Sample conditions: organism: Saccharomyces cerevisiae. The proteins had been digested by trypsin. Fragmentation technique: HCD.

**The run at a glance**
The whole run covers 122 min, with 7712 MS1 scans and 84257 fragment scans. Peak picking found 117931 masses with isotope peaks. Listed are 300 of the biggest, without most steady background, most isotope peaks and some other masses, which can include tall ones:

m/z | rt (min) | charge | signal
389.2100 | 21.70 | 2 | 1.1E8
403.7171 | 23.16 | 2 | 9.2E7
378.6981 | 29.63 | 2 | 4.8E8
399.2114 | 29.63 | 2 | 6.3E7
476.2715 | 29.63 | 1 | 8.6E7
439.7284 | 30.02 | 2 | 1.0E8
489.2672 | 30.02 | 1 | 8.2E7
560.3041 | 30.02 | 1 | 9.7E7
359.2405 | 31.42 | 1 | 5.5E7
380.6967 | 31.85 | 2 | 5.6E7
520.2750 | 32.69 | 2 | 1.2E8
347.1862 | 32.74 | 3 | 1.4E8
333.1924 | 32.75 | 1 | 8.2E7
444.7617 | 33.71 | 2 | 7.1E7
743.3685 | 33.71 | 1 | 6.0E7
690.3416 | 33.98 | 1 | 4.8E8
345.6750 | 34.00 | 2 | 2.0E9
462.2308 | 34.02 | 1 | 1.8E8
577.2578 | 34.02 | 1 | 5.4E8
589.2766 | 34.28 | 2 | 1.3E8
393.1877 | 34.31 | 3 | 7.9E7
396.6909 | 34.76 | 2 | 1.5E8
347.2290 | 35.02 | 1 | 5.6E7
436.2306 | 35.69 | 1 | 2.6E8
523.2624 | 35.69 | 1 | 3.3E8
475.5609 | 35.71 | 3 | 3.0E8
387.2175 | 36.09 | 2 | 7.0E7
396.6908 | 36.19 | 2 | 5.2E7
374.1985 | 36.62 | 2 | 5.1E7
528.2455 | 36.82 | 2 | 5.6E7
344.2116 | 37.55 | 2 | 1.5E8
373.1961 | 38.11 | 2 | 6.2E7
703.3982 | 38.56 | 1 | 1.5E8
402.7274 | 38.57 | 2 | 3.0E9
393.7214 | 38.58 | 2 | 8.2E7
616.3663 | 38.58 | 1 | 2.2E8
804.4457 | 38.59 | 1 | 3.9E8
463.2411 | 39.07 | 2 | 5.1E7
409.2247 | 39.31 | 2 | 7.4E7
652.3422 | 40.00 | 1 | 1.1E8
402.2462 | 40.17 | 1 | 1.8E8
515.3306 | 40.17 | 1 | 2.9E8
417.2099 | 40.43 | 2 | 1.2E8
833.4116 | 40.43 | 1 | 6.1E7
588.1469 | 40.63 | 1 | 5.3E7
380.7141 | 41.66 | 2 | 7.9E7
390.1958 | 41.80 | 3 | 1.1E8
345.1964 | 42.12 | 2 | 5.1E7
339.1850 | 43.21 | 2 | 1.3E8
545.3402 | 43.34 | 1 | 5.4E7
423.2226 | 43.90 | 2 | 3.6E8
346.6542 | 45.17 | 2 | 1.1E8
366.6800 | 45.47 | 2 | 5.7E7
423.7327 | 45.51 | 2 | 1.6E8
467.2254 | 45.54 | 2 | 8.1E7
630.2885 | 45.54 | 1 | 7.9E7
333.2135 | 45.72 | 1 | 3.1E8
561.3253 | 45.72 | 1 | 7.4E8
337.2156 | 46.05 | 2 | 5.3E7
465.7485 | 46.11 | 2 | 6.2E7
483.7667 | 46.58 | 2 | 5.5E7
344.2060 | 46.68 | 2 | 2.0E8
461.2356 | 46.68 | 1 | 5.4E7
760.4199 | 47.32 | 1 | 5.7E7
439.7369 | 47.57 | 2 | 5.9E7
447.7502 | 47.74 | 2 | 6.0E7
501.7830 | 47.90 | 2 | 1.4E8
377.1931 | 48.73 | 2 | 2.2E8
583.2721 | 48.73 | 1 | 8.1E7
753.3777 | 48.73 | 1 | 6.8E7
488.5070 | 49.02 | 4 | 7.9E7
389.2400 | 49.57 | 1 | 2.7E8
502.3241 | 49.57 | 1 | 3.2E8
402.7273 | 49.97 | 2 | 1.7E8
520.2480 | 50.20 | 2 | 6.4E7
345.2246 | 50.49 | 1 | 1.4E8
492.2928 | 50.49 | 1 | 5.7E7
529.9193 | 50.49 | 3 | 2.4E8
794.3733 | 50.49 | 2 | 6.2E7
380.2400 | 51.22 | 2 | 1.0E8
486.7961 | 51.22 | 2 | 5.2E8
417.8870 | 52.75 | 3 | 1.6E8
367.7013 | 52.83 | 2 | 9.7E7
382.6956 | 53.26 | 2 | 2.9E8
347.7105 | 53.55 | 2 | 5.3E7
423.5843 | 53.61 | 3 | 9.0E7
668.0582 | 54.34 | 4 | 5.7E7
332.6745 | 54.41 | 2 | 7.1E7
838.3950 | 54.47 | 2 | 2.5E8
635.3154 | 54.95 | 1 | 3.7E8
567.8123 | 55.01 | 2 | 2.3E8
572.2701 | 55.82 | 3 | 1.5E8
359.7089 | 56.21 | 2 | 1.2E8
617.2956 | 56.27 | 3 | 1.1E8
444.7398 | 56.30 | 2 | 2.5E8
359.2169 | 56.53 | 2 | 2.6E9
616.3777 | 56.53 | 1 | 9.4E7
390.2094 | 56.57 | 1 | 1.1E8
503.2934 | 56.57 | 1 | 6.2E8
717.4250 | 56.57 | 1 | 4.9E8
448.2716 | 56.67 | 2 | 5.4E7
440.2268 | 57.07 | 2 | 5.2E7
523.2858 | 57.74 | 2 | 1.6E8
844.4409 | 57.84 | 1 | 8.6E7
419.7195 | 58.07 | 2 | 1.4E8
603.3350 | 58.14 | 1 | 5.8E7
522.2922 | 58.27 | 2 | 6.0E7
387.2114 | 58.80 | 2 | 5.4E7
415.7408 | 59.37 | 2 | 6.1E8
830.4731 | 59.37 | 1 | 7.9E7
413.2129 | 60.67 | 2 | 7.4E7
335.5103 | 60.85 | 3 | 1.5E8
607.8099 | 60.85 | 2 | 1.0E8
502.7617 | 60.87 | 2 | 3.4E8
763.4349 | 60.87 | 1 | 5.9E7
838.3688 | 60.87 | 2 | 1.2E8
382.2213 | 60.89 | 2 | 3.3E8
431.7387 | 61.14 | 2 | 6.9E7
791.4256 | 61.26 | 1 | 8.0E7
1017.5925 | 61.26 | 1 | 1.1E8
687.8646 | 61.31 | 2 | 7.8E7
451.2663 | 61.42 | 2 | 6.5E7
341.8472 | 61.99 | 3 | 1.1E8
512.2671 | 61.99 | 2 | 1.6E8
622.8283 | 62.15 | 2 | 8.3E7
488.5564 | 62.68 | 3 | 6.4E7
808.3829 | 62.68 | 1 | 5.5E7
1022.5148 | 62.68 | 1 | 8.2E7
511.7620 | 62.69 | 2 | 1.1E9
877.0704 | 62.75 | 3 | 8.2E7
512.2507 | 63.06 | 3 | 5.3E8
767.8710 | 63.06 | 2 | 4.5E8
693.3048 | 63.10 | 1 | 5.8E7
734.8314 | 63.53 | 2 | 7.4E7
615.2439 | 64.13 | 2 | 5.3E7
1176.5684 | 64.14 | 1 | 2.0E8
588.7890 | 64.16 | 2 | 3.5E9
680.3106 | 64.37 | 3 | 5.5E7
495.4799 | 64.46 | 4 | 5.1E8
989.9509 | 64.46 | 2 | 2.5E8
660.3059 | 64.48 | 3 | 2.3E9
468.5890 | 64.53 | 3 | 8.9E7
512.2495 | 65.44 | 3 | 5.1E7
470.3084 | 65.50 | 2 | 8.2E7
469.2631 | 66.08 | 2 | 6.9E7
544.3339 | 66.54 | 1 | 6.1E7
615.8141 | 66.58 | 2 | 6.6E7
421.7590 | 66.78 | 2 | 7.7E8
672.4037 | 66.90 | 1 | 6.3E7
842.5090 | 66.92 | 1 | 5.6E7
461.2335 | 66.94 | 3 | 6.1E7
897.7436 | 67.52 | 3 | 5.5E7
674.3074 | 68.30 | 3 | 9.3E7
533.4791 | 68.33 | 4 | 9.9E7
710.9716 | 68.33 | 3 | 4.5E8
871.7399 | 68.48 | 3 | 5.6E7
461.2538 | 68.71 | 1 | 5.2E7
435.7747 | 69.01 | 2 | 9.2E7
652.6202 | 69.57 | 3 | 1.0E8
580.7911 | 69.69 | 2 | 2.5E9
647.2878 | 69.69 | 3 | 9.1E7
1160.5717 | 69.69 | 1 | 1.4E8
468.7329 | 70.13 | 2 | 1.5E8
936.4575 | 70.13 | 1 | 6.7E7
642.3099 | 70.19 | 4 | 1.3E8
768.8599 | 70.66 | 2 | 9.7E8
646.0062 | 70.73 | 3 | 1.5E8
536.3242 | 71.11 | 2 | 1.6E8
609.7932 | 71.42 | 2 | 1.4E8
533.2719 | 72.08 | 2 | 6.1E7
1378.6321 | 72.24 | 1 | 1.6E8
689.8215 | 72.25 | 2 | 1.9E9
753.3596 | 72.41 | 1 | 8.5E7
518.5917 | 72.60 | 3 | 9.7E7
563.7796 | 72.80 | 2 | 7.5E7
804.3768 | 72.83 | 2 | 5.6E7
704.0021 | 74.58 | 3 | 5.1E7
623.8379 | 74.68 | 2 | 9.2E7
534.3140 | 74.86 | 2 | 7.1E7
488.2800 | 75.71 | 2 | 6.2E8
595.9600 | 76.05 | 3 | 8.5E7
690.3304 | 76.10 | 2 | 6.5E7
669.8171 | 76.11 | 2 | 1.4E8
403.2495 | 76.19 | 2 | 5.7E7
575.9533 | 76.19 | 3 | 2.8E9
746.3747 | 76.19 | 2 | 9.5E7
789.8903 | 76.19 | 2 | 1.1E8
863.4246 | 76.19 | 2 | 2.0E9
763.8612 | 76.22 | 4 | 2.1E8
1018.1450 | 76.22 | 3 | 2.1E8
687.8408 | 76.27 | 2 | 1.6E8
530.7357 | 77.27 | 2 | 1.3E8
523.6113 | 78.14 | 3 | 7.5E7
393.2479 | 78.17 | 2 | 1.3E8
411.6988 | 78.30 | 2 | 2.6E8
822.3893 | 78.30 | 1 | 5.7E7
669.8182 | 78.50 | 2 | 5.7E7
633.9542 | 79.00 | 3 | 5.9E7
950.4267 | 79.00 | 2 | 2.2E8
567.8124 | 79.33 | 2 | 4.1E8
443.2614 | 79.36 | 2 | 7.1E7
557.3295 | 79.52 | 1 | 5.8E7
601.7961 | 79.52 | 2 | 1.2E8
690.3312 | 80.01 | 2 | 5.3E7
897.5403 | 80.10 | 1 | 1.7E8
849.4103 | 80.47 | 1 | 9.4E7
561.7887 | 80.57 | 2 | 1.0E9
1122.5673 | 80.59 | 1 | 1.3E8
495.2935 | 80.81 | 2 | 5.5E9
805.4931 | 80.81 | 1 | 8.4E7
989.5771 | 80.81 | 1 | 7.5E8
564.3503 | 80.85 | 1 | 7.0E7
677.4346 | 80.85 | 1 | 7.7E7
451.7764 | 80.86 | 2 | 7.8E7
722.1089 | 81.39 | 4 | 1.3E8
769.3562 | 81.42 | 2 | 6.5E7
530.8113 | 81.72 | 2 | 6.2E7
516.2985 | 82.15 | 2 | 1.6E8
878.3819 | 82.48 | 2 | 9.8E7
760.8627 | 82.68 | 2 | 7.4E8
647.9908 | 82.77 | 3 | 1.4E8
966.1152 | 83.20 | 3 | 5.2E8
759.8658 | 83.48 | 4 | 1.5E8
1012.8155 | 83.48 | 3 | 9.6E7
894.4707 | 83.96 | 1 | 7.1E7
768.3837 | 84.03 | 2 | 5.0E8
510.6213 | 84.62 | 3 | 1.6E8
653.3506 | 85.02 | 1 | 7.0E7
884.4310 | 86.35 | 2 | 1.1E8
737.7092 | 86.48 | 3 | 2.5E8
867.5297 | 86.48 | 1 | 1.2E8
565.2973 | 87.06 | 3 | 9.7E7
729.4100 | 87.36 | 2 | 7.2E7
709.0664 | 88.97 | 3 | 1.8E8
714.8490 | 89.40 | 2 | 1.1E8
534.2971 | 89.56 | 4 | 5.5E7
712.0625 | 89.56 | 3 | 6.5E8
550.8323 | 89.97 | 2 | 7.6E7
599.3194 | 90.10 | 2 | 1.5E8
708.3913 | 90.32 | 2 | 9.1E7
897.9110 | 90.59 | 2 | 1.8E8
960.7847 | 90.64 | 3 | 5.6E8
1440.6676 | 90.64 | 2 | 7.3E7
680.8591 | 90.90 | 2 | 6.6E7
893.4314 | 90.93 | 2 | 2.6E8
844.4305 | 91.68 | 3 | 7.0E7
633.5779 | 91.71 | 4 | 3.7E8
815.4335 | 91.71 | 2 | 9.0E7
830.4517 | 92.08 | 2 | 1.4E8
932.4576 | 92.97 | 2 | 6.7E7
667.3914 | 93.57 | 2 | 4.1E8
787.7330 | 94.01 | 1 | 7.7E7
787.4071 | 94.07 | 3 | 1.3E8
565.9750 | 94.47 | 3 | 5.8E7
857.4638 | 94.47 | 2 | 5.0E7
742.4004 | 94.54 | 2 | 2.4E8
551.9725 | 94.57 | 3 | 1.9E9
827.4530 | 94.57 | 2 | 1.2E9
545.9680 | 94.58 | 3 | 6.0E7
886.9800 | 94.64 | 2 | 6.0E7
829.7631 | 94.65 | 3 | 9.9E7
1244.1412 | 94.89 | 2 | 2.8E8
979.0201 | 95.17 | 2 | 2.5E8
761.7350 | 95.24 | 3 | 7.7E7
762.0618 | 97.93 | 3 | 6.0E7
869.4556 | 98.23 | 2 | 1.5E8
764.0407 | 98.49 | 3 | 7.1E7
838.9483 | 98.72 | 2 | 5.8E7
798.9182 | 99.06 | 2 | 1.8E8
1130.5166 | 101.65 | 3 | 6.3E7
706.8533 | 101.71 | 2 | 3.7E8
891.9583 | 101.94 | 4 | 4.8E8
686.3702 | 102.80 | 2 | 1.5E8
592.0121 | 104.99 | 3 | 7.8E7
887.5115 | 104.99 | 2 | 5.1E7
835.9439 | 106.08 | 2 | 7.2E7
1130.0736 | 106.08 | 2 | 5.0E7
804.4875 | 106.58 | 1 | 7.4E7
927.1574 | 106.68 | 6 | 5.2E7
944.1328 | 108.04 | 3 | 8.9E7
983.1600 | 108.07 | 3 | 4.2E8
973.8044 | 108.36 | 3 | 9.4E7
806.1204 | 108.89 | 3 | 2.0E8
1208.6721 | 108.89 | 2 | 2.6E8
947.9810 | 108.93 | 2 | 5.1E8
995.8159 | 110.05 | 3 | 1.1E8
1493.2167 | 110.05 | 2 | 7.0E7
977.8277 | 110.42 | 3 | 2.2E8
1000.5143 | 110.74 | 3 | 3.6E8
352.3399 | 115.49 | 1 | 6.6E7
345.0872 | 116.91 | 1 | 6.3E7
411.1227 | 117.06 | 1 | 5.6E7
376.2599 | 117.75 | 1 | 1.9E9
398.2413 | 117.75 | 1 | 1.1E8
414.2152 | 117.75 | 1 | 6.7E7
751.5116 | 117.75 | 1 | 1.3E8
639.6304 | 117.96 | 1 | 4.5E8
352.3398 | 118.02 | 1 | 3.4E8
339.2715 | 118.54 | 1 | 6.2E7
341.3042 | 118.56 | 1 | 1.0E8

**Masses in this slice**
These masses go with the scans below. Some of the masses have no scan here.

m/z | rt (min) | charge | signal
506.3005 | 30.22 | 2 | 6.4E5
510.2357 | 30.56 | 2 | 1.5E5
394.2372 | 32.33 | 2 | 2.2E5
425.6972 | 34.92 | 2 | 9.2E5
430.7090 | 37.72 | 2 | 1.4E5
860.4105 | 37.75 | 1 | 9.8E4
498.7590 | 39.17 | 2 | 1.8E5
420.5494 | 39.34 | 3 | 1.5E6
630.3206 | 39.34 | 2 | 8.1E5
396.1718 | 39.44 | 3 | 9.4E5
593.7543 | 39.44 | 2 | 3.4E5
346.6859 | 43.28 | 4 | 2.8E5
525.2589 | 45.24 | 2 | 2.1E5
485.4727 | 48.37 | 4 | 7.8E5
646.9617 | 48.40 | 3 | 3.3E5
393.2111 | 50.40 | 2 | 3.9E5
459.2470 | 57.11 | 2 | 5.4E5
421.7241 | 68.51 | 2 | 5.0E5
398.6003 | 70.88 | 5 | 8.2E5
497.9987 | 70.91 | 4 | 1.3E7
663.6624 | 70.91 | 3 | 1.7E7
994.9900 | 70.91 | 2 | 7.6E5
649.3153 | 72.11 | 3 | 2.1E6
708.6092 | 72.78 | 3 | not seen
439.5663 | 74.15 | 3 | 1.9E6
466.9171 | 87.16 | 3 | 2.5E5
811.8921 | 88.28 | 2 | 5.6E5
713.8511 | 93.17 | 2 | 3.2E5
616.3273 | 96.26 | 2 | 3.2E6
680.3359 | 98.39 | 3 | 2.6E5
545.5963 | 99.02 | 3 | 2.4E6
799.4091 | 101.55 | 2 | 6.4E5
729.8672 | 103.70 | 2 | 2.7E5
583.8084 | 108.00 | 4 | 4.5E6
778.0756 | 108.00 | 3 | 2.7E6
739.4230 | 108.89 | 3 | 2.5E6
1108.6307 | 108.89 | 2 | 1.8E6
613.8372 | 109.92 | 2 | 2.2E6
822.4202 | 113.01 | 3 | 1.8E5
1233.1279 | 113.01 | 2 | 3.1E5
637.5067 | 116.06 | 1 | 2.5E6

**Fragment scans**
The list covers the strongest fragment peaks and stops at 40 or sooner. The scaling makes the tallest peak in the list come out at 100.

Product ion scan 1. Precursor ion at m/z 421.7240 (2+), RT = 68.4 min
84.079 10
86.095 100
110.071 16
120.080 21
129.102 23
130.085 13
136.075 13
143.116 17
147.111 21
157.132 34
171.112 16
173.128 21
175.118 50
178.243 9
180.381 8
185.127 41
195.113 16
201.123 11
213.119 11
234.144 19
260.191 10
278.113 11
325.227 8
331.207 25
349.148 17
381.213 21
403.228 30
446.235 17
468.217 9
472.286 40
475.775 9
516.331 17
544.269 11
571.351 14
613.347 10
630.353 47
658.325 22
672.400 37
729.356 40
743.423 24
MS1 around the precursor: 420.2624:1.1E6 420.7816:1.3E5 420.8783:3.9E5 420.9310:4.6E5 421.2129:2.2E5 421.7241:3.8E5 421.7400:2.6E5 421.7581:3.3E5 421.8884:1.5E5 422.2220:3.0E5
Fragment ions:
147.111 y1 +K
234.144 y2 +S
381.213 y3 +F
544.269 y4 +Y
658.325 y5 +N
729.356 y6 +A
185.127 b2 +IA
129.102 y1-H2O
130.085 y1-NH3
157.132 a2
278.113 int(NY)
349.148 int(ANY)
84.079 K-NH3 immonium
86.095 L/I immonium
120.080 F immonium
136.075 Y immonium
Proposed sequence: IANYFSK
Reliability: 0.99

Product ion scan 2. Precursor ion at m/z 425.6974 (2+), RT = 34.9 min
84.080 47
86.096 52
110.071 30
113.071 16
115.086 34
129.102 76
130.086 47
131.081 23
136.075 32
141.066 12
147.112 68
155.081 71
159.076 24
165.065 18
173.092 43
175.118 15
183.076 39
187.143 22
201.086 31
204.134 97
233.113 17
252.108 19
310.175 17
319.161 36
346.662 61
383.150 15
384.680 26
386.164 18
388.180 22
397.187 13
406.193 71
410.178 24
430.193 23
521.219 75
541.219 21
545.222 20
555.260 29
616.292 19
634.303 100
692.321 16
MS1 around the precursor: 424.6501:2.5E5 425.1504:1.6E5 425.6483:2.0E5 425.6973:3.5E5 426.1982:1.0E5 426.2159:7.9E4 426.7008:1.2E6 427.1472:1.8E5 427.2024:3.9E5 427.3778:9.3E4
Fragment ions:
147.112 y1 +K
310.175 y2 +Y
555.260 y4 +NM
692.321 y5 +H
346.662 y5++
397.187 y6++ +T
159.076 b2 +GT
410.178 b4 +HN
541.219 b5 +M
129.102 y1-H2O
130.086 y1-NH3
388.180 y6-H2O++
141.066 b2-H2O
131.081 a2
383.150 int(HNM)
84.080 K-NH3 immonium
110.071 H immonium
136.075 Y immonium
Proposed sequence: GTHNMYK
Reliability: 0.99

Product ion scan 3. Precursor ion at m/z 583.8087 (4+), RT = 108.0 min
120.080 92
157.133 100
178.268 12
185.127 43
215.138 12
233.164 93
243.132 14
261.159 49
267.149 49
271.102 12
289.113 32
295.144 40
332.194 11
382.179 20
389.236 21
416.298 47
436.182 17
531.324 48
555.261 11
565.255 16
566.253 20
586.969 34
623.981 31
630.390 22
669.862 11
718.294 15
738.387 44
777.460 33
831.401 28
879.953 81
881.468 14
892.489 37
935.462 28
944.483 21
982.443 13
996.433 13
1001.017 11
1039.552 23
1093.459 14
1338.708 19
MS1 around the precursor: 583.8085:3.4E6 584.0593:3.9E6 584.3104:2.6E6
Fragment ions:
416.298 y3 +IRK
531.324 y4 +D
630.390 y5 +V
777.460 y6 +F
389.236 y6++
892.489 y7 +D
1039.552 y8 +F
1338.708 y11 +ADI
669.862 y11++
738.387 y12++ +H
879.953 y14++ +PW
586.969 y14+++
944.483 y15++ +E
1001.017 y16++ +L
185.127 b2 +AL
332.194 b3 +F
935.462 y15-H2O++
157.133 a2
215.138 int(LE-CO)
233.164 int(LF-CO)
243.132 int(LE)
261.159 int(LF)
120.080 F immonium
Proposed sequence: ALFLEPWHADIFDFVDIRK
Reliability: 0.99

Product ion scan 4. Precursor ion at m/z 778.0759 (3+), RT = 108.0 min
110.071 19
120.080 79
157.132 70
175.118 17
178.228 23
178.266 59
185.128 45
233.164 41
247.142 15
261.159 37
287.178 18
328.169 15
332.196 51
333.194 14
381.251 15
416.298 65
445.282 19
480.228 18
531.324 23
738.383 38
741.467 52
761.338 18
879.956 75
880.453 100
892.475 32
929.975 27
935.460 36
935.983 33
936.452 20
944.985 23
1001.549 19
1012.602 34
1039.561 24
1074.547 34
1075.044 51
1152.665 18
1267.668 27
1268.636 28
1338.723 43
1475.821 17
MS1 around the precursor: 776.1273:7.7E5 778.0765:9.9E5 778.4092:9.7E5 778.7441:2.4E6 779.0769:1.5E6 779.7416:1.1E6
Same neutral mass as scan 3, in a different charge state and at about the same time. The peaks in common include that scan's b2, b3, y3, y4, y8, y12++ and y14++.
Fragment ions:
416.298 y3 +IRK
531.324 y4 +D
1039.561 y8
1267.668 y10 +DI
738.383 y12++ +HA
879.956 y14++ +PW
1074.547 y17++ +FLE
185.128 b2 +AL
332.196 b3 +F
445.282 b4 +L
935.460 y15-H2O++
157.132 a2
233.164 int(LF-CO)
247.142 int(FV)
261.159 int(LF)
110.071 H immonium
120.080 F immonium
880.453 y14++ isotope
1075.044 y17++ isotope
Proposed sequence: ALFLEPWHADIFDFVDIRK
Reliability: 0.99

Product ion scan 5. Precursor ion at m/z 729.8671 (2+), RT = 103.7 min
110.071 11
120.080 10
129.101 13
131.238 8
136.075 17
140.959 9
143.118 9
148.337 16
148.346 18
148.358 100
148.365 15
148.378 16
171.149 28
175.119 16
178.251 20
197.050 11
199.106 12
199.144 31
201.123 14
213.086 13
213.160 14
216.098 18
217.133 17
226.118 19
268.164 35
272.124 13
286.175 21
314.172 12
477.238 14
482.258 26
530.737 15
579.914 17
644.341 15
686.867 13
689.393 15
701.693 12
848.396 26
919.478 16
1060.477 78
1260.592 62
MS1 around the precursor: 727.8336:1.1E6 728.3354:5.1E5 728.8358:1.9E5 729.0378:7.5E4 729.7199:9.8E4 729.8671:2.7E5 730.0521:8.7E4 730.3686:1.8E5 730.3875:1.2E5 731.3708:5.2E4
Fragment ions:
175.119 y1 +R
848.396 y6
1060.477 y8 +PD
530.737 y8++
1260.592 y10 +SL
199.144 b2 +VV
286.175 b3 +S
268.164 b3-H2O
171.149 a2
120.080 F immonium
136.075 Y immonium
Proposed sequence: VVSLPDFYTFDR
Reliability: 0.90

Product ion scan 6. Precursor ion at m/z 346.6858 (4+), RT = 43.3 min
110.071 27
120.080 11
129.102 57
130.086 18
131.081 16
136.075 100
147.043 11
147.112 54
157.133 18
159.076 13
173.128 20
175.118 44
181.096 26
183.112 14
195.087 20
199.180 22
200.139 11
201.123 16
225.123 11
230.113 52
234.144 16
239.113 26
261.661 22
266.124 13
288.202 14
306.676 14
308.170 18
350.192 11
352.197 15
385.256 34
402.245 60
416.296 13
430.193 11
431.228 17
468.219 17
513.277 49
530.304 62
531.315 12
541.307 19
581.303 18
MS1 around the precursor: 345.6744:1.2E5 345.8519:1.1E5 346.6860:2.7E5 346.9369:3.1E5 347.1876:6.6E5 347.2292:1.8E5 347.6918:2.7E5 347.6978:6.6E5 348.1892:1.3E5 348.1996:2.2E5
Fragment ions:
147.112 y1 +K
234.144 y2 +S
541.307 y5 +GHI
306.676 y6++ +A
350.192 y7++ +S
129.102 y1-H2O
130.086 y1-NH3
157.133 a2
110.071 H immonium
Proposed sequence: ALKN[+0.9840]DAASAGHISK
Reliability: 0.75

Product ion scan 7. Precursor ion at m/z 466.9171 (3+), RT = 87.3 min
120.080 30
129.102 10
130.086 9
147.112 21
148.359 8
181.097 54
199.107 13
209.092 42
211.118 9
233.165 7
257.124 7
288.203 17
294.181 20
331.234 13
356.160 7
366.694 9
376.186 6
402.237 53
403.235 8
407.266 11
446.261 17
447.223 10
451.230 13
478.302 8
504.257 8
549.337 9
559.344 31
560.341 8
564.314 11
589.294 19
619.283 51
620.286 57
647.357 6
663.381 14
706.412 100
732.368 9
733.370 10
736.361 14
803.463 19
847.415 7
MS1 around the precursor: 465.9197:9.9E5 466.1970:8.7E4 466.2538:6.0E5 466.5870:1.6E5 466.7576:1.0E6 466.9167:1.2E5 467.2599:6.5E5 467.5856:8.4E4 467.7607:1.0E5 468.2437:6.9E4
Fragment ions:
288.203 y2 +IR
589.294 y5 +GED
736.361 y6 +F
451.230 b4
564.314 b5 +I
663.381 b6 +V
120.080 F immonium
Proposed sequence: EHLAIVFGEDIR
Reliability: 0.98

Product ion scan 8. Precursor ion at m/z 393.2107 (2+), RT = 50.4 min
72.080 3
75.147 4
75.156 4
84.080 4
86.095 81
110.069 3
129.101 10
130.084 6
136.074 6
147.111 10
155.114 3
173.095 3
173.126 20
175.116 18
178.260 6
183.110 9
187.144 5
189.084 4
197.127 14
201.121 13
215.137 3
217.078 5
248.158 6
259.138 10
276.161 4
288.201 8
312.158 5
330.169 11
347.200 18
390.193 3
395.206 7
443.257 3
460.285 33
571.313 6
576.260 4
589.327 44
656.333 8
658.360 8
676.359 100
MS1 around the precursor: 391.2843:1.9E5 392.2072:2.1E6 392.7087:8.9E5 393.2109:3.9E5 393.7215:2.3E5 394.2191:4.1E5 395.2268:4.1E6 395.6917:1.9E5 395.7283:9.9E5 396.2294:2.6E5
Fragment ions: nothing assigned
Proposed sequence: unidentified

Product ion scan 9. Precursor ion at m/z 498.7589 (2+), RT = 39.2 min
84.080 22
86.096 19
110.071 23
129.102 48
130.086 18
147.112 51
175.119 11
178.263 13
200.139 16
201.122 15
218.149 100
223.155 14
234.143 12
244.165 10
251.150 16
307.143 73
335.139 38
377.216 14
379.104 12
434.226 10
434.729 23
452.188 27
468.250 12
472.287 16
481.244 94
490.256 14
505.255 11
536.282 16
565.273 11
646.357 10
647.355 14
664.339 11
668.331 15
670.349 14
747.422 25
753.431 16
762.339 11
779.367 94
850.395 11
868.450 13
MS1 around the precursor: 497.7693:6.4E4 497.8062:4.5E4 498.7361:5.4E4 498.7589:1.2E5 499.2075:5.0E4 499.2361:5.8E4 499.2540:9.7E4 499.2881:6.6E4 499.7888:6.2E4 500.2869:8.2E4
Fragment ions:
147.112 y1 +K
218.149 y2 +A
505.255 y5 +TAD
664.339 b6
779.367 b7 +D
850.395 b8 +A
129.102 y1-H2O
130.086 y1-NH3
200.139 y2-H2O
201.122 y2-NH3
762.339 b7-NH3
84.080 K-NH3 immonium
110.071 H immonium
Proposed sequence: KHPETADAK
Reliability: 0.95

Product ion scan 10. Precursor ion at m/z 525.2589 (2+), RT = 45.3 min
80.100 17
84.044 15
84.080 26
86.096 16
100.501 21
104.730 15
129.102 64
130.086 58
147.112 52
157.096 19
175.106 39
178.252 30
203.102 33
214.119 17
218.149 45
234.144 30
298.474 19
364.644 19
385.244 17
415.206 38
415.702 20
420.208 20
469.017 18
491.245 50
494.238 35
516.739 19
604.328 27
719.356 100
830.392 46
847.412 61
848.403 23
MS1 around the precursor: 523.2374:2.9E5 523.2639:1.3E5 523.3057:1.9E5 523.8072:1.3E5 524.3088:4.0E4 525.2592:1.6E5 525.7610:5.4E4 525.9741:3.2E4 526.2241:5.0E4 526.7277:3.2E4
Fragment ions:
147.112 y1 +K
218.149 y2 +A
420.208 y4 +SD
491.245 y5 +A
604.328 y6 +I
719.356 y7 +D
847.412 y8 +Q
203.102 b2 +TT
129.102 y1-H2O
130.086 y1-NH3
830.392 y8-NH3
415.206 y8-H2O++
175.106 a2
516.739 p-NH3++
84.044 Q-NH3 immonium
84.080 K-NH3 immonium
86.096 L/I immonium
Proposed sequence: TTQDIASDAK
Reliability: 0.99

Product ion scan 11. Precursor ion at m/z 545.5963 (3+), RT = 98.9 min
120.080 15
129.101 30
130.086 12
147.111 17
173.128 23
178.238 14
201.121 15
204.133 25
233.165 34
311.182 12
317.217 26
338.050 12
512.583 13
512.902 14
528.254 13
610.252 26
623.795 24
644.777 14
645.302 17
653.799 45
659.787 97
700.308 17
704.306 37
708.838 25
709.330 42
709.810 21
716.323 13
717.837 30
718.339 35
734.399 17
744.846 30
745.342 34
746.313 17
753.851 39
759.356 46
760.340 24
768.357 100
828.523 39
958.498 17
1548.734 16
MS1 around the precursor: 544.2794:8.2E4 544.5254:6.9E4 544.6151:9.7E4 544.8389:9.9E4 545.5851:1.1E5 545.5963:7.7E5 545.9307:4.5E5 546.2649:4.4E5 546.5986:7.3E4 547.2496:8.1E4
Fragment ions:
147.111 y1 +K
204.133 y2 +G
317.217 y3 +L
653.799 y11++
717.837 y12++ +Q
768.357 y13++ +T
201.121 b2 +VT
129.101 y1-H2O
130.086 y1-NH3
645.302 y11-NH3++
708.838 y12-H2O++
709.330 y12-NH3++
759.356 y13-H2O++
173.128 a2
120.080 F immonium
718.339 y12++ isotope
Proposed sequence: VTQYFGLLNEDLGK + a calcium ion in place of two protons (+37.947 Da) (site open)
Reliability: 0.40

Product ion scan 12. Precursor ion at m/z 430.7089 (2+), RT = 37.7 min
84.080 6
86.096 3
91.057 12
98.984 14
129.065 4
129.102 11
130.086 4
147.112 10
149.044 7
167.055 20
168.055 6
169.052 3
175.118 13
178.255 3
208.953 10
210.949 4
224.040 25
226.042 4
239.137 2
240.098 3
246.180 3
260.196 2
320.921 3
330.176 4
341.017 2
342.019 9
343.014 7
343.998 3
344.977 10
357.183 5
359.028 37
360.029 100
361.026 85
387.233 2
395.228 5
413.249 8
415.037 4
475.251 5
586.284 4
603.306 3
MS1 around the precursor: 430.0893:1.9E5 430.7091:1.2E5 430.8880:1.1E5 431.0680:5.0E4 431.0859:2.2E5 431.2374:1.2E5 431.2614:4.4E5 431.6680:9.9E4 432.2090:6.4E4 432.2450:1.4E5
Fragment ions:
147.112 y1 +K
246.180 y2 +V
475.251 y4 +DN
603.306 y5 +Q
129.102 y1-H2O
130.086 y1-NH3
586.284 y5-NH3
357.183 y6-H2O++
240.098 b2-H2O
84.080 K-NH3 immonium
Proposed sequence: [+42.0106]-SQQDNVK
Reliability: 0.85

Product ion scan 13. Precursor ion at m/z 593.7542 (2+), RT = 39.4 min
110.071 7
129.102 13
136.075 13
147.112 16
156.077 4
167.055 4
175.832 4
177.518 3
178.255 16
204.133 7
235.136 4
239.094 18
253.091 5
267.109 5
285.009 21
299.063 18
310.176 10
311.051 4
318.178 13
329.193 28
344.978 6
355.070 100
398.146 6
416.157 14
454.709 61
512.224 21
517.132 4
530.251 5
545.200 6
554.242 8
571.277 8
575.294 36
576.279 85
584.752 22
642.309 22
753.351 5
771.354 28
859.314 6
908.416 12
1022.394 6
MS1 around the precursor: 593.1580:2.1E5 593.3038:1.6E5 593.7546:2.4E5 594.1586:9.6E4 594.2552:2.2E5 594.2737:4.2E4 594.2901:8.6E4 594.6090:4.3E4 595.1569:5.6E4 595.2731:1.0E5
Fragment ions:
147.112 y1 +K
310.176 y2 +Y
571.277 y5 +SSS
642.309 y6 +A
771.354 y7 +E
908.416 y8 +H
454.709 y8++
512.224 y9++ +D
416.157 b3 +YDH
545.200 b4 +E
129.102 y1-H2O
554.242 y5-NH3
398.146 b3-H2O
859.314 b8-H2O
1022.394 b9-H2O
584.752 p-H2O++
110.071 H immonium
136.075 Y immonium
Proposed sequence: YDHEASSSYK
Reliability: 0.99

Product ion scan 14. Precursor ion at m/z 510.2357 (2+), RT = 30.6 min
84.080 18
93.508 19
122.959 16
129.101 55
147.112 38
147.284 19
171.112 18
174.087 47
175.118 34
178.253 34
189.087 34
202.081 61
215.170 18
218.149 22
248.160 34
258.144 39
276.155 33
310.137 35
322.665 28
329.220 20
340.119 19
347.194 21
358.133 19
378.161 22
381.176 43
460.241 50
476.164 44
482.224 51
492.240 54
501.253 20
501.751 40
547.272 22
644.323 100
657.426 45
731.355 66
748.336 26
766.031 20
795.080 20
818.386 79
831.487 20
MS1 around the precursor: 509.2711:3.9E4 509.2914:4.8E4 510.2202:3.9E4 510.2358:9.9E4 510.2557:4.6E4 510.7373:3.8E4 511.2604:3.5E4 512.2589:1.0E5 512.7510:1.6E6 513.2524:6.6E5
Fragment ions:
147.112 y1 +K
276.155 y2 +E
460.241 y4 +PS
547.272 y5 +S
644.323 y6 +P
322.665 y6++
731.355 y7 +S
818.386 y8 +S
202.081 b2 +NS
129.101 y1-H2O
258.144 y2-H2O
358.133 b4-H2O
174.087 a2
84.080 K-NH3 immonium
Proposed sequence: NSSSPSPSEK
Reliability: 0.99

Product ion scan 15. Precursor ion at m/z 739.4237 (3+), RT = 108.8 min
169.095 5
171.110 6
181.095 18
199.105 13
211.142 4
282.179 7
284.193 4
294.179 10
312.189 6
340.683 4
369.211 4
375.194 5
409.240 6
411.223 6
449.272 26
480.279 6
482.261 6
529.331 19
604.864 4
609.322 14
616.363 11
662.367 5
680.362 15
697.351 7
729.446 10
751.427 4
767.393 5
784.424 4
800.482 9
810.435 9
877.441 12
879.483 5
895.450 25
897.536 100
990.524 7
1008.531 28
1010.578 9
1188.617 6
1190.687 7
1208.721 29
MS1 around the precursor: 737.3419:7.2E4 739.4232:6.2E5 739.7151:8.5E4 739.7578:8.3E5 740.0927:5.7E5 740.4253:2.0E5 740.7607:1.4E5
Fragment ions:
529.331 y5
616.363 y6 +S
729.446 y7 +L
800.482 y8 +A
897.536 y9 +P
449.272 y9++
1208.721 y12 +PTI
604.864 y12++
199.105 b2 +PT
409.240 b4 +PL
480.279 b5 +A
609.322 b6 +E
680.362 b7 +A
767.393 b8 +S
895.450 b9 +Q
1008.531 b10 +I
181.095 b2-H2O
877.441 b9-H2O
990.524 b10-H2O
1188.617 b12-H2O
171.110 a2
169.095 int(PA)
211.142 int(PL)
282.179 int(PLA)
294.179 int(TPL-H2O)
312.189 int(TPL)
369.211 int(PALS)
411.223 int(PLAE)
482.261 int(PLAEA)
Proposed sequence: PTPLAEASQIPTIPALSPLTAK
Reliability: 0.98

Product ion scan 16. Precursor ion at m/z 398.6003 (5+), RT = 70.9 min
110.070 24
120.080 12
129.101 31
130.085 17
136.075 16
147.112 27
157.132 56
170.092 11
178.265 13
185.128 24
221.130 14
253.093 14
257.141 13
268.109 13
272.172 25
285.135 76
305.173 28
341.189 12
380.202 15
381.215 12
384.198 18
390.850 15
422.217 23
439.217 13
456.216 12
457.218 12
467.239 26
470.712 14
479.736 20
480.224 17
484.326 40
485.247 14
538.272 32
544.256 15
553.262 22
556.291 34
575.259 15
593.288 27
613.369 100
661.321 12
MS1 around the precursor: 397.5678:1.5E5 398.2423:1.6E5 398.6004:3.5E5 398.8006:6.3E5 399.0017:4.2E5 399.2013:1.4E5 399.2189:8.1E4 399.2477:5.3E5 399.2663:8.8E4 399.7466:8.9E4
Fragment ions:
147.112 y1 +K
341.189 y3 +GH
456.216 y4 +D
593.288 y5 +H
422.217 y7++ +HI
479.736 y8++ +D
553.262 y9++ +F
285.135 b2 +FH
384.198 b3 +V
485.247 b4 +T
556.291 b5 +A
129.101 y1-H2O
130.085 y1-NH3
575.259 y5-H2O
544.256 y9-H2O++
467.239 b4-H2O
538.272 b5-H2O
257.141 a2
157.132 int(AL-CO)
185.128 int(AL)
253.093 int(DH)
110.070 H immonium
120.080 F immonium
Proposed sequence: FHVTALGGTFDHIHDGHK
Reliability: 0.99

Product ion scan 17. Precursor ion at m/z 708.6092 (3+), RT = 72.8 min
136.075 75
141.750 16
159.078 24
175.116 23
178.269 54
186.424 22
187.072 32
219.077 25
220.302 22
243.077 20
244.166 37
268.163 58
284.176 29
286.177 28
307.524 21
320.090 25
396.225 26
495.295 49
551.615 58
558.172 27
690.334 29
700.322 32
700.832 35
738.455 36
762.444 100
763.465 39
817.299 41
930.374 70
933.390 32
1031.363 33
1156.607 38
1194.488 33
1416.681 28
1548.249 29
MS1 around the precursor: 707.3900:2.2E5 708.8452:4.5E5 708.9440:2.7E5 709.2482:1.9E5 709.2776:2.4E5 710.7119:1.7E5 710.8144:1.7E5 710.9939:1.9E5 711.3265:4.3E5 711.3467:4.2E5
Fragment ions: nothing assigned
Proposed sequence: unassigned

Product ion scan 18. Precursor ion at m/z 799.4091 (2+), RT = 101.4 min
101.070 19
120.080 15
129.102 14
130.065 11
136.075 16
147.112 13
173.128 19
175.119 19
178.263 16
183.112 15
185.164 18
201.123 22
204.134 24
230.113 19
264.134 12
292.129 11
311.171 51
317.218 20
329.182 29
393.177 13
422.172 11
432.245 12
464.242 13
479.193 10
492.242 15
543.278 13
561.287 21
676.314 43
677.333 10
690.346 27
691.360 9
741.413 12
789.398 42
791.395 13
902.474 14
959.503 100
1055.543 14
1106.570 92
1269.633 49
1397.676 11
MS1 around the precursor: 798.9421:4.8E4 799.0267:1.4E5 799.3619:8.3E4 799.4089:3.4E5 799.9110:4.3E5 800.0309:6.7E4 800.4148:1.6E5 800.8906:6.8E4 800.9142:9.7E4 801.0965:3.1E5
Fragment ions:
147.112 y1 +K
204.134 y2 +G
317.218 y3 +L
432.245 y4 +D
561.287 y5 +E
676.314 y6 +N[+0.9840]
789.398 y7 +L
902.474 y8 +L
959.503 y9 +G
1106.570 y10 +F
1269.633 y11 +Y
201.123 b2 +VT
329.182 b3 +Q
492.242 b4 +Y
129.102 y1-H2O
543.278 y5-H2O
690.346 y12-H2O++
183.112 b2-H2O
311.171 b3-H2O
173.128 a2
230.113 int(TQ)
264.134 int(QY-CO)
292.129 int(QY)
393.177 int(TQY)
101.070 Q immonium
120.080 F immonium
136.075 Y immonium
Proposed sequence: VTQYFGLLN[+0.9840]EDLGK
Reliability: 0.99

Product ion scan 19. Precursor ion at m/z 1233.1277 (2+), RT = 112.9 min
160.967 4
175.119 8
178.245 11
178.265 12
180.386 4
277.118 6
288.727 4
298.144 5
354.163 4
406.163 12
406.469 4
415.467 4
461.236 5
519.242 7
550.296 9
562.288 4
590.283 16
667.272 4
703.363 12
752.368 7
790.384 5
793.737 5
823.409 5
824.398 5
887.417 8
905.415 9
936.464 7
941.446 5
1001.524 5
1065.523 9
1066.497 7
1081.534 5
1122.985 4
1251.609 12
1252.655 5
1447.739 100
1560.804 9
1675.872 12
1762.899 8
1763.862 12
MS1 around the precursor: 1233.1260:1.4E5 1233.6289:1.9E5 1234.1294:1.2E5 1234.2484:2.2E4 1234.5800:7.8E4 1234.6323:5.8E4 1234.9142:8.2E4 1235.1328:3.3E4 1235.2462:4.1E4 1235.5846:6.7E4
Fragment ions:
175.119 y1 +R
550.296 y4 +FLD
752.368 y6 +SD
823.409 y7 +A
936.464 y8 +L
1065.523 y9 +E
1251.609 y11 +SV
1447.739 y13 +PV
1560.804 y14 +I
1675.872 y15 +D
1762.899 y16 +S
461.236 b4
590.283 b5 +E
703.363 b6 +L
790.384 b7 +S
905.415 b8 +D
887.417 b8-H2O
562.288 a5
277.118 int(FE)
519.242 int(IFEE)
Proposed sequence: AIFEELSDIPVSVELASDFLDR
Reliability: 0.99

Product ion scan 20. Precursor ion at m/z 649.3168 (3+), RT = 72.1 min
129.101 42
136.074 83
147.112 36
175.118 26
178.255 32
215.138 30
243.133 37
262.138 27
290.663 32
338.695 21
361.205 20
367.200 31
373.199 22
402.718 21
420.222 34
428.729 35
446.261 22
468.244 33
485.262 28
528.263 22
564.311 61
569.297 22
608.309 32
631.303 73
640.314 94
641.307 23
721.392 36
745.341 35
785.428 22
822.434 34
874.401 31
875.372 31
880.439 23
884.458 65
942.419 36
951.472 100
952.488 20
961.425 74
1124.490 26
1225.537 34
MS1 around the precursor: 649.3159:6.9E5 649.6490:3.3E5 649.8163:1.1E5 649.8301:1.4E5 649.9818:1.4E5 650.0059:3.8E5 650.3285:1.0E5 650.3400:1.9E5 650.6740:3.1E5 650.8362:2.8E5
Fragment ions:
147.112 y1 +K
367.200 y3 +YG
468.244 y4 +T
631.303 y5 +Y
745.341 y6 +N
874.401 y7 +E
961.425 y8 +S
1124.490 y9 +Y
1225.537 y10 +T
608.309 b5
721.392 b6 +L
361.205 b6++
822.434 b7 +T
129.101 y1-H2O
402.718 b7-H2O++
528.263 b9-NH3++
215.138 int(LT)
136.074 Y immonium
Proposed sequence: KDHNILTYSENYTYGK
Reliability: 0.99

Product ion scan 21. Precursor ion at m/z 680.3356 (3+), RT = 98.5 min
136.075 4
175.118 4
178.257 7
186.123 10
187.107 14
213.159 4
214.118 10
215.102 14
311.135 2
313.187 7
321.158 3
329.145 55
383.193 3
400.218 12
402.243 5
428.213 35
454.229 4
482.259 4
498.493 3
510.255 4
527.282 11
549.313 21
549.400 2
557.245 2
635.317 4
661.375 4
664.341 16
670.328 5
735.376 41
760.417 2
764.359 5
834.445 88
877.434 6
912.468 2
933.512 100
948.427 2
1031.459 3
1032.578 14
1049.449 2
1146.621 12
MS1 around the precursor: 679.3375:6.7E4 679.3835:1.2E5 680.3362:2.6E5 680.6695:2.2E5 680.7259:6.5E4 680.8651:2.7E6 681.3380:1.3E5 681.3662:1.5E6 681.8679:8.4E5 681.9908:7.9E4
Fragment ions:
321.158 y2 +C[+71.0371]K
635.317 y5 +SNL
764.359 y6 +E
557.245 b5
670.328 b6 +L
948.427 b8 +YD
1031.459 b9-H2O
136.075 Y immonium
Proposed sequence: SHFNALYDTLLESNLC[+71.0371]K
Reliability: 0.90

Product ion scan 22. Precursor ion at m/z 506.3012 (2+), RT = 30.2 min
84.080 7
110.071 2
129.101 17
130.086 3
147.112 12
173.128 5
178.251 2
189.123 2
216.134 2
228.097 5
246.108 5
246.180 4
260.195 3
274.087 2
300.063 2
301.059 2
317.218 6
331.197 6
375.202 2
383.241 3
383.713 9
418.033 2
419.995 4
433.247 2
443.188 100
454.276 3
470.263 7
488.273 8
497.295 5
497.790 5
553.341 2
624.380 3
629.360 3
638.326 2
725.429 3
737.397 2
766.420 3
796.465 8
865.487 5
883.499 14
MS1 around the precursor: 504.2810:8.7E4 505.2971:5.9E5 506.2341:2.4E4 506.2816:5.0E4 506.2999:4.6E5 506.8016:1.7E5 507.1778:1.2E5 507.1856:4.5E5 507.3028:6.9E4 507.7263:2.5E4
Fragment ions:
147.112 y1 +K
246.180 y2 +V
383.241 y3 +H
454.276 y4 +A
553.341 y5 +V
624.380 y6 +A
725.429 y7 +T
796.465 y8 +A
883.499 y9 +S
216.134 b2 +KS
629.360 b7
766.420 b8 +H
383.713 b8++
865.487 b9 +V
433.247 b9++
129.101 y1-H2O
130.086 y1-NH3
375.202 b8-NH3++
497.295 p-H2O++
497.790 p-NH3++
84.080 K-NH3 immonium
110.071 H immonium
Proposed sequence: KSATAVAHVK
Reliability: 0.99

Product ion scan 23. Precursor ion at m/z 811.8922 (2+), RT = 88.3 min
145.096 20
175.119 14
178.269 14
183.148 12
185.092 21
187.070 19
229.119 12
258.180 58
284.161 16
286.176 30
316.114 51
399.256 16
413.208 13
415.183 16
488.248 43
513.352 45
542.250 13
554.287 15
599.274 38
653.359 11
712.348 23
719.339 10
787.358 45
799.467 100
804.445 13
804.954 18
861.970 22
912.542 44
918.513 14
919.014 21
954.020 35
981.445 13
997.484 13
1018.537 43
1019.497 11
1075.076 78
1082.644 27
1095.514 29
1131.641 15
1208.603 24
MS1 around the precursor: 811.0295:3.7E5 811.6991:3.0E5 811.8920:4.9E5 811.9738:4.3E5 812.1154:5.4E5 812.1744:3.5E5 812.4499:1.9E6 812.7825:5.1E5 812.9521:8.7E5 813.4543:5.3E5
Fragment ions:
1095.514 y9
1208.603 y10 +L
187.070 b2 +DA
316.114 b3 +E
415.183 b4 +V
Proposed sequence: DAEVLNC[+71.0371]MTTVVEK
Reliability: 0.90

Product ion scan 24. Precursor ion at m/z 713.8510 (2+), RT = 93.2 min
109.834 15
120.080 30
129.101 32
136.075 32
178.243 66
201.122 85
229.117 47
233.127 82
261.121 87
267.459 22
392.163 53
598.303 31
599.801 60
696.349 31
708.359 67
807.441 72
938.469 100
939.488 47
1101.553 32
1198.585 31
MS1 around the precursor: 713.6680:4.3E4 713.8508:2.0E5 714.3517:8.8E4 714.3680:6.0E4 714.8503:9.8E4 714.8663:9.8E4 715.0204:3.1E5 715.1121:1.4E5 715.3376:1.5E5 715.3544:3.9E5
Fragment ions:
708.359 y6
807.441 y7 +V
938.469 y8 +M
1101.553 y9 +Y
1198.585 y10 +P
599.801 y10++
229.117 b2 +DI
129.101 y1-H2O
201.122 a2
233.127 int(PY-CO)
261.121 int(PY)
392.163 int(PYM)
136.075 Y immonium
Proposed sequence: DIPYMVSDVM[+15.9949]LK
Reliability: 0.90

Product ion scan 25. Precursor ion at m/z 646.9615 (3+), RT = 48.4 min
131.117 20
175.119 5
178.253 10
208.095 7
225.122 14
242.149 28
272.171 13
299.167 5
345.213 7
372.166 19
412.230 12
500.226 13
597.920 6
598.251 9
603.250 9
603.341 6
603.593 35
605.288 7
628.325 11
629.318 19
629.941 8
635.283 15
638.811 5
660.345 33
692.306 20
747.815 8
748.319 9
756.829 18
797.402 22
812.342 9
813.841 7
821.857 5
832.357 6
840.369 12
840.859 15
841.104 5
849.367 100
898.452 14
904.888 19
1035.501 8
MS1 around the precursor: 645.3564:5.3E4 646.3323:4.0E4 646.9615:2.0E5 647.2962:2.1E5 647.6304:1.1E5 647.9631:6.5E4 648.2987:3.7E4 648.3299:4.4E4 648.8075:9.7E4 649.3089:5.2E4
Fragment ions:
175.119 y1 +R
272.171 y2 +P
660.345 y6
797.402 y7 +H
898.452 y8 +T
1035.501 y9 +H
605.288 y10++ +C[+71.0371]
692.306 y11++ +C[+71.0371]
756.829 y12++ +E
849.367 y14++ +GQ
242.149 b2 +LQ
299.167 b3 +G
747.815 y12-H2O++
748.319 y12-NH3++
812.342 y13-NH3++
840.369 y14-H2O++
840.859 y14-NH3++
904.888 y15-NH3++
225.122 b2-NH3
Proposed sequence: LQGQEC[+71.0371]C[+71.0371]HTHGPAYPR
Reliability: 0.90

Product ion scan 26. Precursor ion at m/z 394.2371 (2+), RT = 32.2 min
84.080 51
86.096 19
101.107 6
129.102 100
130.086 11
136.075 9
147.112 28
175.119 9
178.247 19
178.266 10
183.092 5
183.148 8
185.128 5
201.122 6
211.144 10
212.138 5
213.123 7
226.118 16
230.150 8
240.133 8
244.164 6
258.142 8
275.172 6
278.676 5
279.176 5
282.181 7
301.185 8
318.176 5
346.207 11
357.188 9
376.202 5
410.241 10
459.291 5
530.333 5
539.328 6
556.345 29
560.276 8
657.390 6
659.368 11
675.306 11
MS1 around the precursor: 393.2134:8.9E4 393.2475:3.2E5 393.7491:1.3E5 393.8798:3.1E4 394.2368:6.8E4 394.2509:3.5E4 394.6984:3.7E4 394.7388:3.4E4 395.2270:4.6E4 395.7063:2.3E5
Fragment ions:
147.112 y1 +K
318.176 y3 +GN
530.333 y5 +LV
659.368 y6 +E
258.142 b2 +KE
129.102 y1-H2O
130.086 y1-NH3
240.133 b2-H2O
101.107 a1
230.150 a2
84.080 K-NH3 immonium
86.096 L/I immonium
Proposed sequence: KELVGNK
Reliability: 0.95
Likely co-fragmented peptide: KTPLAQK (2+), giving y2 275.172, y3 346.207, y4 459.291, y5 556.345, y6 657.390

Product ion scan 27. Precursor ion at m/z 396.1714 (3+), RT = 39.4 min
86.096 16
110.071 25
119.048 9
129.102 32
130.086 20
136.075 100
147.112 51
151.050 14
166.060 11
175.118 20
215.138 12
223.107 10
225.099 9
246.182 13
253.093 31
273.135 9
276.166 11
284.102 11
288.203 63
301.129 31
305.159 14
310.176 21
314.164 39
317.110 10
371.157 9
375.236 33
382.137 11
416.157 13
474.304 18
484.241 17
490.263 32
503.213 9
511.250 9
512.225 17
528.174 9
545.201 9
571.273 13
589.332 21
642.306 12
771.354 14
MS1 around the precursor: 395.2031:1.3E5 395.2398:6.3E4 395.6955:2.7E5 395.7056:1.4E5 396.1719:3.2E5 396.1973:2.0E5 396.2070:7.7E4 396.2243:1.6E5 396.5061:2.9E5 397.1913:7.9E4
Same neutral mass as scan 13, in a different charge state and at about the same time. Recurring here: that scan's b3, b4, y1, y2, y5, y6, y7 and y9++.
Fragment ions:
147.112 y1 +K
310.176 y2 +Y
484.241 y4 +SS
571.273 y5 +S
642.306 y6 +A
771.354 y7 +E
512.225 y9++ +DH
416.157 b3 +YDH
545.201 b4 +E
129.102 y1-H2O
130.086 y1-NH3
503.213 y9-H2O++
382.137 int(DHE)
110.071 H immonium
136.075 Y immonium
Proposed sequence: YDHEASSSYK
Reliability: 0.98

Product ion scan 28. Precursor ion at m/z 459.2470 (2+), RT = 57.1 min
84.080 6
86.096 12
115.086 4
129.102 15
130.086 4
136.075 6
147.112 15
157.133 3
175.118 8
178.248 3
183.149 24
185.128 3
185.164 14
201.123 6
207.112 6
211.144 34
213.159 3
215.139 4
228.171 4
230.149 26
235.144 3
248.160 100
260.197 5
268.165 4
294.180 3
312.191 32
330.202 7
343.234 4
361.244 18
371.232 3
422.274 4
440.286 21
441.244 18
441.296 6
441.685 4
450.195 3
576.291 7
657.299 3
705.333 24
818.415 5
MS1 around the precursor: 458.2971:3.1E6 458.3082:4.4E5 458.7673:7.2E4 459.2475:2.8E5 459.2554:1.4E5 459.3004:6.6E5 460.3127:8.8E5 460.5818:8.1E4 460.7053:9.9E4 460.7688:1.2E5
Fragment ions:
175.118 y1 +R
576.291 y4 +C[+71.0371]NI
705.333 y5 +E
818.415 y6 +I
213.159 b2 +VI
185.164 a2
86.096 L/I immonium
Proposed sequence: VIEC[+71.0371]NIR
Reliability: 0.90

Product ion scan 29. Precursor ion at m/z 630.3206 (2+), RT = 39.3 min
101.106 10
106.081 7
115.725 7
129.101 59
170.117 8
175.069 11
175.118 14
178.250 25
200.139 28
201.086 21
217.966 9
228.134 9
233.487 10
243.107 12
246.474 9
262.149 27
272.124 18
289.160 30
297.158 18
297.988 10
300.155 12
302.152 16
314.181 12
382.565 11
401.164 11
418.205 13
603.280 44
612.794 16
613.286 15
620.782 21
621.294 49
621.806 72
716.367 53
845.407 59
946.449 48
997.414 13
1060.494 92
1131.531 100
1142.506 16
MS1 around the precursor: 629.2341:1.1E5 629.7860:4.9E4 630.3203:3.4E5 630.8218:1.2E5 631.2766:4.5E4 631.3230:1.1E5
Fragment ions:
175.118 y1 +R
289.160 y2 +N
418.205 y3 +E
603.280 y5 +NA
716.367 y6 +I
845.407 y7 +E
946.449 y8 +T
1060.494 y9 +N
1131.531 y10 +A
200.139 b2 +KA
314.181 b3 +N
297.158 b3-NH3
101.106 a1
621.806 p-NH3++
201.086 int(AE)
228.134 int(IN)
Proposed sequence: KANTEINAENR
Reliability: 0.99

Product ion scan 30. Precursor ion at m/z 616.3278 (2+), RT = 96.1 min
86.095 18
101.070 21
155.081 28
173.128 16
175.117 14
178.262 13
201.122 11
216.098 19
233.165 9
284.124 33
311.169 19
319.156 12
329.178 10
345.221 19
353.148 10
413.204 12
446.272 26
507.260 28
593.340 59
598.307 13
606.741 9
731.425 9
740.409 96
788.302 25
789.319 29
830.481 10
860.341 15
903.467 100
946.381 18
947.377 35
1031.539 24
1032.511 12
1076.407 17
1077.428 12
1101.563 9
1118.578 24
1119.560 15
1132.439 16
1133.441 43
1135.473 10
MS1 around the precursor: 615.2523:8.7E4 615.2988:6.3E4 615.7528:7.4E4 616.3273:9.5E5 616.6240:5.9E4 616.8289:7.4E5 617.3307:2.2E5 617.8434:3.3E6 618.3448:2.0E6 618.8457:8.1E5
Fragment ions:
175.117 y1 +R
345.221 y3 +GL
446.272 y4 +T
593.340 y5 +F
740.409 y6 +F
903.467 y7 +Y
1031.539 y8 +Q
1118.578 y9 +S
201.122 b2 +LS
329.178 b3 +Q
507.260 y8-H2O++
311.169 b3-H2O
173.128 a2
216.098 int(SQ)
86.095 L/I immonium
101.070 Q immonium
Proposed sequence: LSQYFFTGLR
Reliability: 0.99

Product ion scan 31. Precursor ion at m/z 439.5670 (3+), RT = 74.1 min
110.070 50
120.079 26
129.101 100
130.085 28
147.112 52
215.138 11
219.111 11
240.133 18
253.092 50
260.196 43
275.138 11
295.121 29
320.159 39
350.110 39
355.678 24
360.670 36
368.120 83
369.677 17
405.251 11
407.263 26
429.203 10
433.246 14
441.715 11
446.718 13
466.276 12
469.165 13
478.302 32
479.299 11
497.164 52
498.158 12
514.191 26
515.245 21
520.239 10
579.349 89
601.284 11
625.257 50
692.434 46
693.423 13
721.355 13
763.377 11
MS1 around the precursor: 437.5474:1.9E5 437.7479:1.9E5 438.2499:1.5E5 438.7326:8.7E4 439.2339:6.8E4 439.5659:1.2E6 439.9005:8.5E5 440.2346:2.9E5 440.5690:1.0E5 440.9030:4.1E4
Fragment ions:
147.112 y1 +K
260.196 y2 +L
407.263 y3 +F
478.302 y4 +A
579.349 y5 +T
692.434 y6 +L
253.092 b2 +HD
368.120 b3 +D
497.164 b4 +E
625.257 b5 +K
369.677 b6++ +L
129.101 y1-H2O
130.085 y1-NH3
350.110 b3-H2O
360.670 b6-H2O++
520.239 b9-H2O++
469.165 a4
215.138 int(LT)
219.111 int(AF)
320.159 int(TAF)
433.246 int(LTAF)
110.070 H immonium
120.079 F immonium
Proposed sequence: HDDEKLTAFLK
Reliability: 0.99

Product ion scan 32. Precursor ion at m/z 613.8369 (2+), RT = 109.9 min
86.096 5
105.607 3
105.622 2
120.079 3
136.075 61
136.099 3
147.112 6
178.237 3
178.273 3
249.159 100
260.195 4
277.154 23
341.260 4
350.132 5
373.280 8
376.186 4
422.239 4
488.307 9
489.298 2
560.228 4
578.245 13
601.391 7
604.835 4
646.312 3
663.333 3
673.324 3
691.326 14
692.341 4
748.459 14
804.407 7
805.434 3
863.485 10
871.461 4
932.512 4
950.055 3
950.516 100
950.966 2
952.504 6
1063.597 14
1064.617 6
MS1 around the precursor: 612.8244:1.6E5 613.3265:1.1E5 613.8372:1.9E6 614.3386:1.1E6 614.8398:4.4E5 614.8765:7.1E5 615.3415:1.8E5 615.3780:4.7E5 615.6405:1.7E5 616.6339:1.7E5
Fragment ions:
147.112 y1 +K
260.195 y2 +L
373.280 y3 +L
488.307 y4 +D
601.391 y5 +L
748.459 y6 +F
863.485 y7 +D
950.516 y8 +S
1063.597 y9 +L
277.154 b2 +YL
932.512 y8-H2O
249.159 a2
604.835 p-H2O++
350.132 int(SDF)
376.186 int(DFL)
86.096 L/I immonium
120.079 F immonium
136.075 Y immonium
Proposed sequence: YLSDFLDLLK
Reliability: 0.99

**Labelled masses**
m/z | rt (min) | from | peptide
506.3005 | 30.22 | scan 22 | KSATAVAHVK
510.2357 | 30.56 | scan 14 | NSSSPSPSEK
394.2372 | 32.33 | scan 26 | KELVGNK
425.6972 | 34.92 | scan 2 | GTHNMYK
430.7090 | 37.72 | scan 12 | [+42.0106]-SQQDNVK
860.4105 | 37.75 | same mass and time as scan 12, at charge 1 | [+42.0106]-SQQDNVK
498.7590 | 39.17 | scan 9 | KHPETADAK
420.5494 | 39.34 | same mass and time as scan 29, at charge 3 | KANTEINAENR
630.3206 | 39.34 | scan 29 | KANTEINAENR
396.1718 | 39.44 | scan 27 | YDHEASSSYK
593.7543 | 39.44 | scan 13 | YDHEASSSYK
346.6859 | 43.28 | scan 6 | ALKN[+0.9840]DAASAGHISK (uncertain)
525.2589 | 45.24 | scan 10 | TTQDIASDAK
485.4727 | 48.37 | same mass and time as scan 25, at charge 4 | LQGQEC[+71.0371]C[+71.0371]HTHGPAYPR
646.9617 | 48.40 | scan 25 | LQGQEC[+71.0371]C[+71.0371]HTHGPAYPR
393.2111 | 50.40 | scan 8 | no label
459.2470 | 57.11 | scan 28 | VIEC[+71.0371]NIR
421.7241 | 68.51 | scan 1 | IANYFSK
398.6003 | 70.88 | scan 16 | FHVTALGGTFDHIHDGHK
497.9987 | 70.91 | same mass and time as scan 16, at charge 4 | FHVTALGGTFDHIHDGHK
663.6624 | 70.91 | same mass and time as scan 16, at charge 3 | FHVTALGGTFDHIHDGHK
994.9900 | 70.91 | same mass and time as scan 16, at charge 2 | FHVTALGGTFDHIHDGHK
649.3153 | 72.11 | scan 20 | KDHNILTYSENYTYGK
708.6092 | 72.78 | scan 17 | no label
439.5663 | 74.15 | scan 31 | HDDEKLTAFLK
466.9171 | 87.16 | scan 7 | EHLAIVFGEDIR
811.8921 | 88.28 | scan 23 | DAEVLNC[+71.0371]MTTVVEK
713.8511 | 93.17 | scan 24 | DIPYMVSDVM[+15.9949]LK
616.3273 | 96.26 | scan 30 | LSQYFFTGLR
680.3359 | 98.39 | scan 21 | SHFNALYDTLLESNLC[+71.0371]K
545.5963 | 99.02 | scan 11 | VTQYFGLLNEDLGK + a calcium ion in place of two protons (+37.947 Da) (site open) (only a guess)
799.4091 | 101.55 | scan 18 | VTQYFGLLN[+0.9840]EDLGK
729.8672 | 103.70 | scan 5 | VVSLPDFYTFDR
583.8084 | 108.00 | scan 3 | ALFLEPWHADIFDFVDIRK
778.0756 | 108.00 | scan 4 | ALFLEPWHADIFDFVDIRK
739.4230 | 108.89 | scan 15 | PTPLAEASQIPTIPALSPLTAK
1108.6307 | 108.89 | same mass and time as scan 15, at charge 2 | PTPLAEASQIPTIPALSPLTAK
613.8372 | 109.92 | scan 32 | YLSDFLDLLK
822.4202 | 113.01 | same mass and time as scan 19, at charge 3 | AIFEELSDIPVSVELASDFLDR
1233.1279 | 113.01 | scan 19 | AIFEELSDIPVSVELASDFLDR
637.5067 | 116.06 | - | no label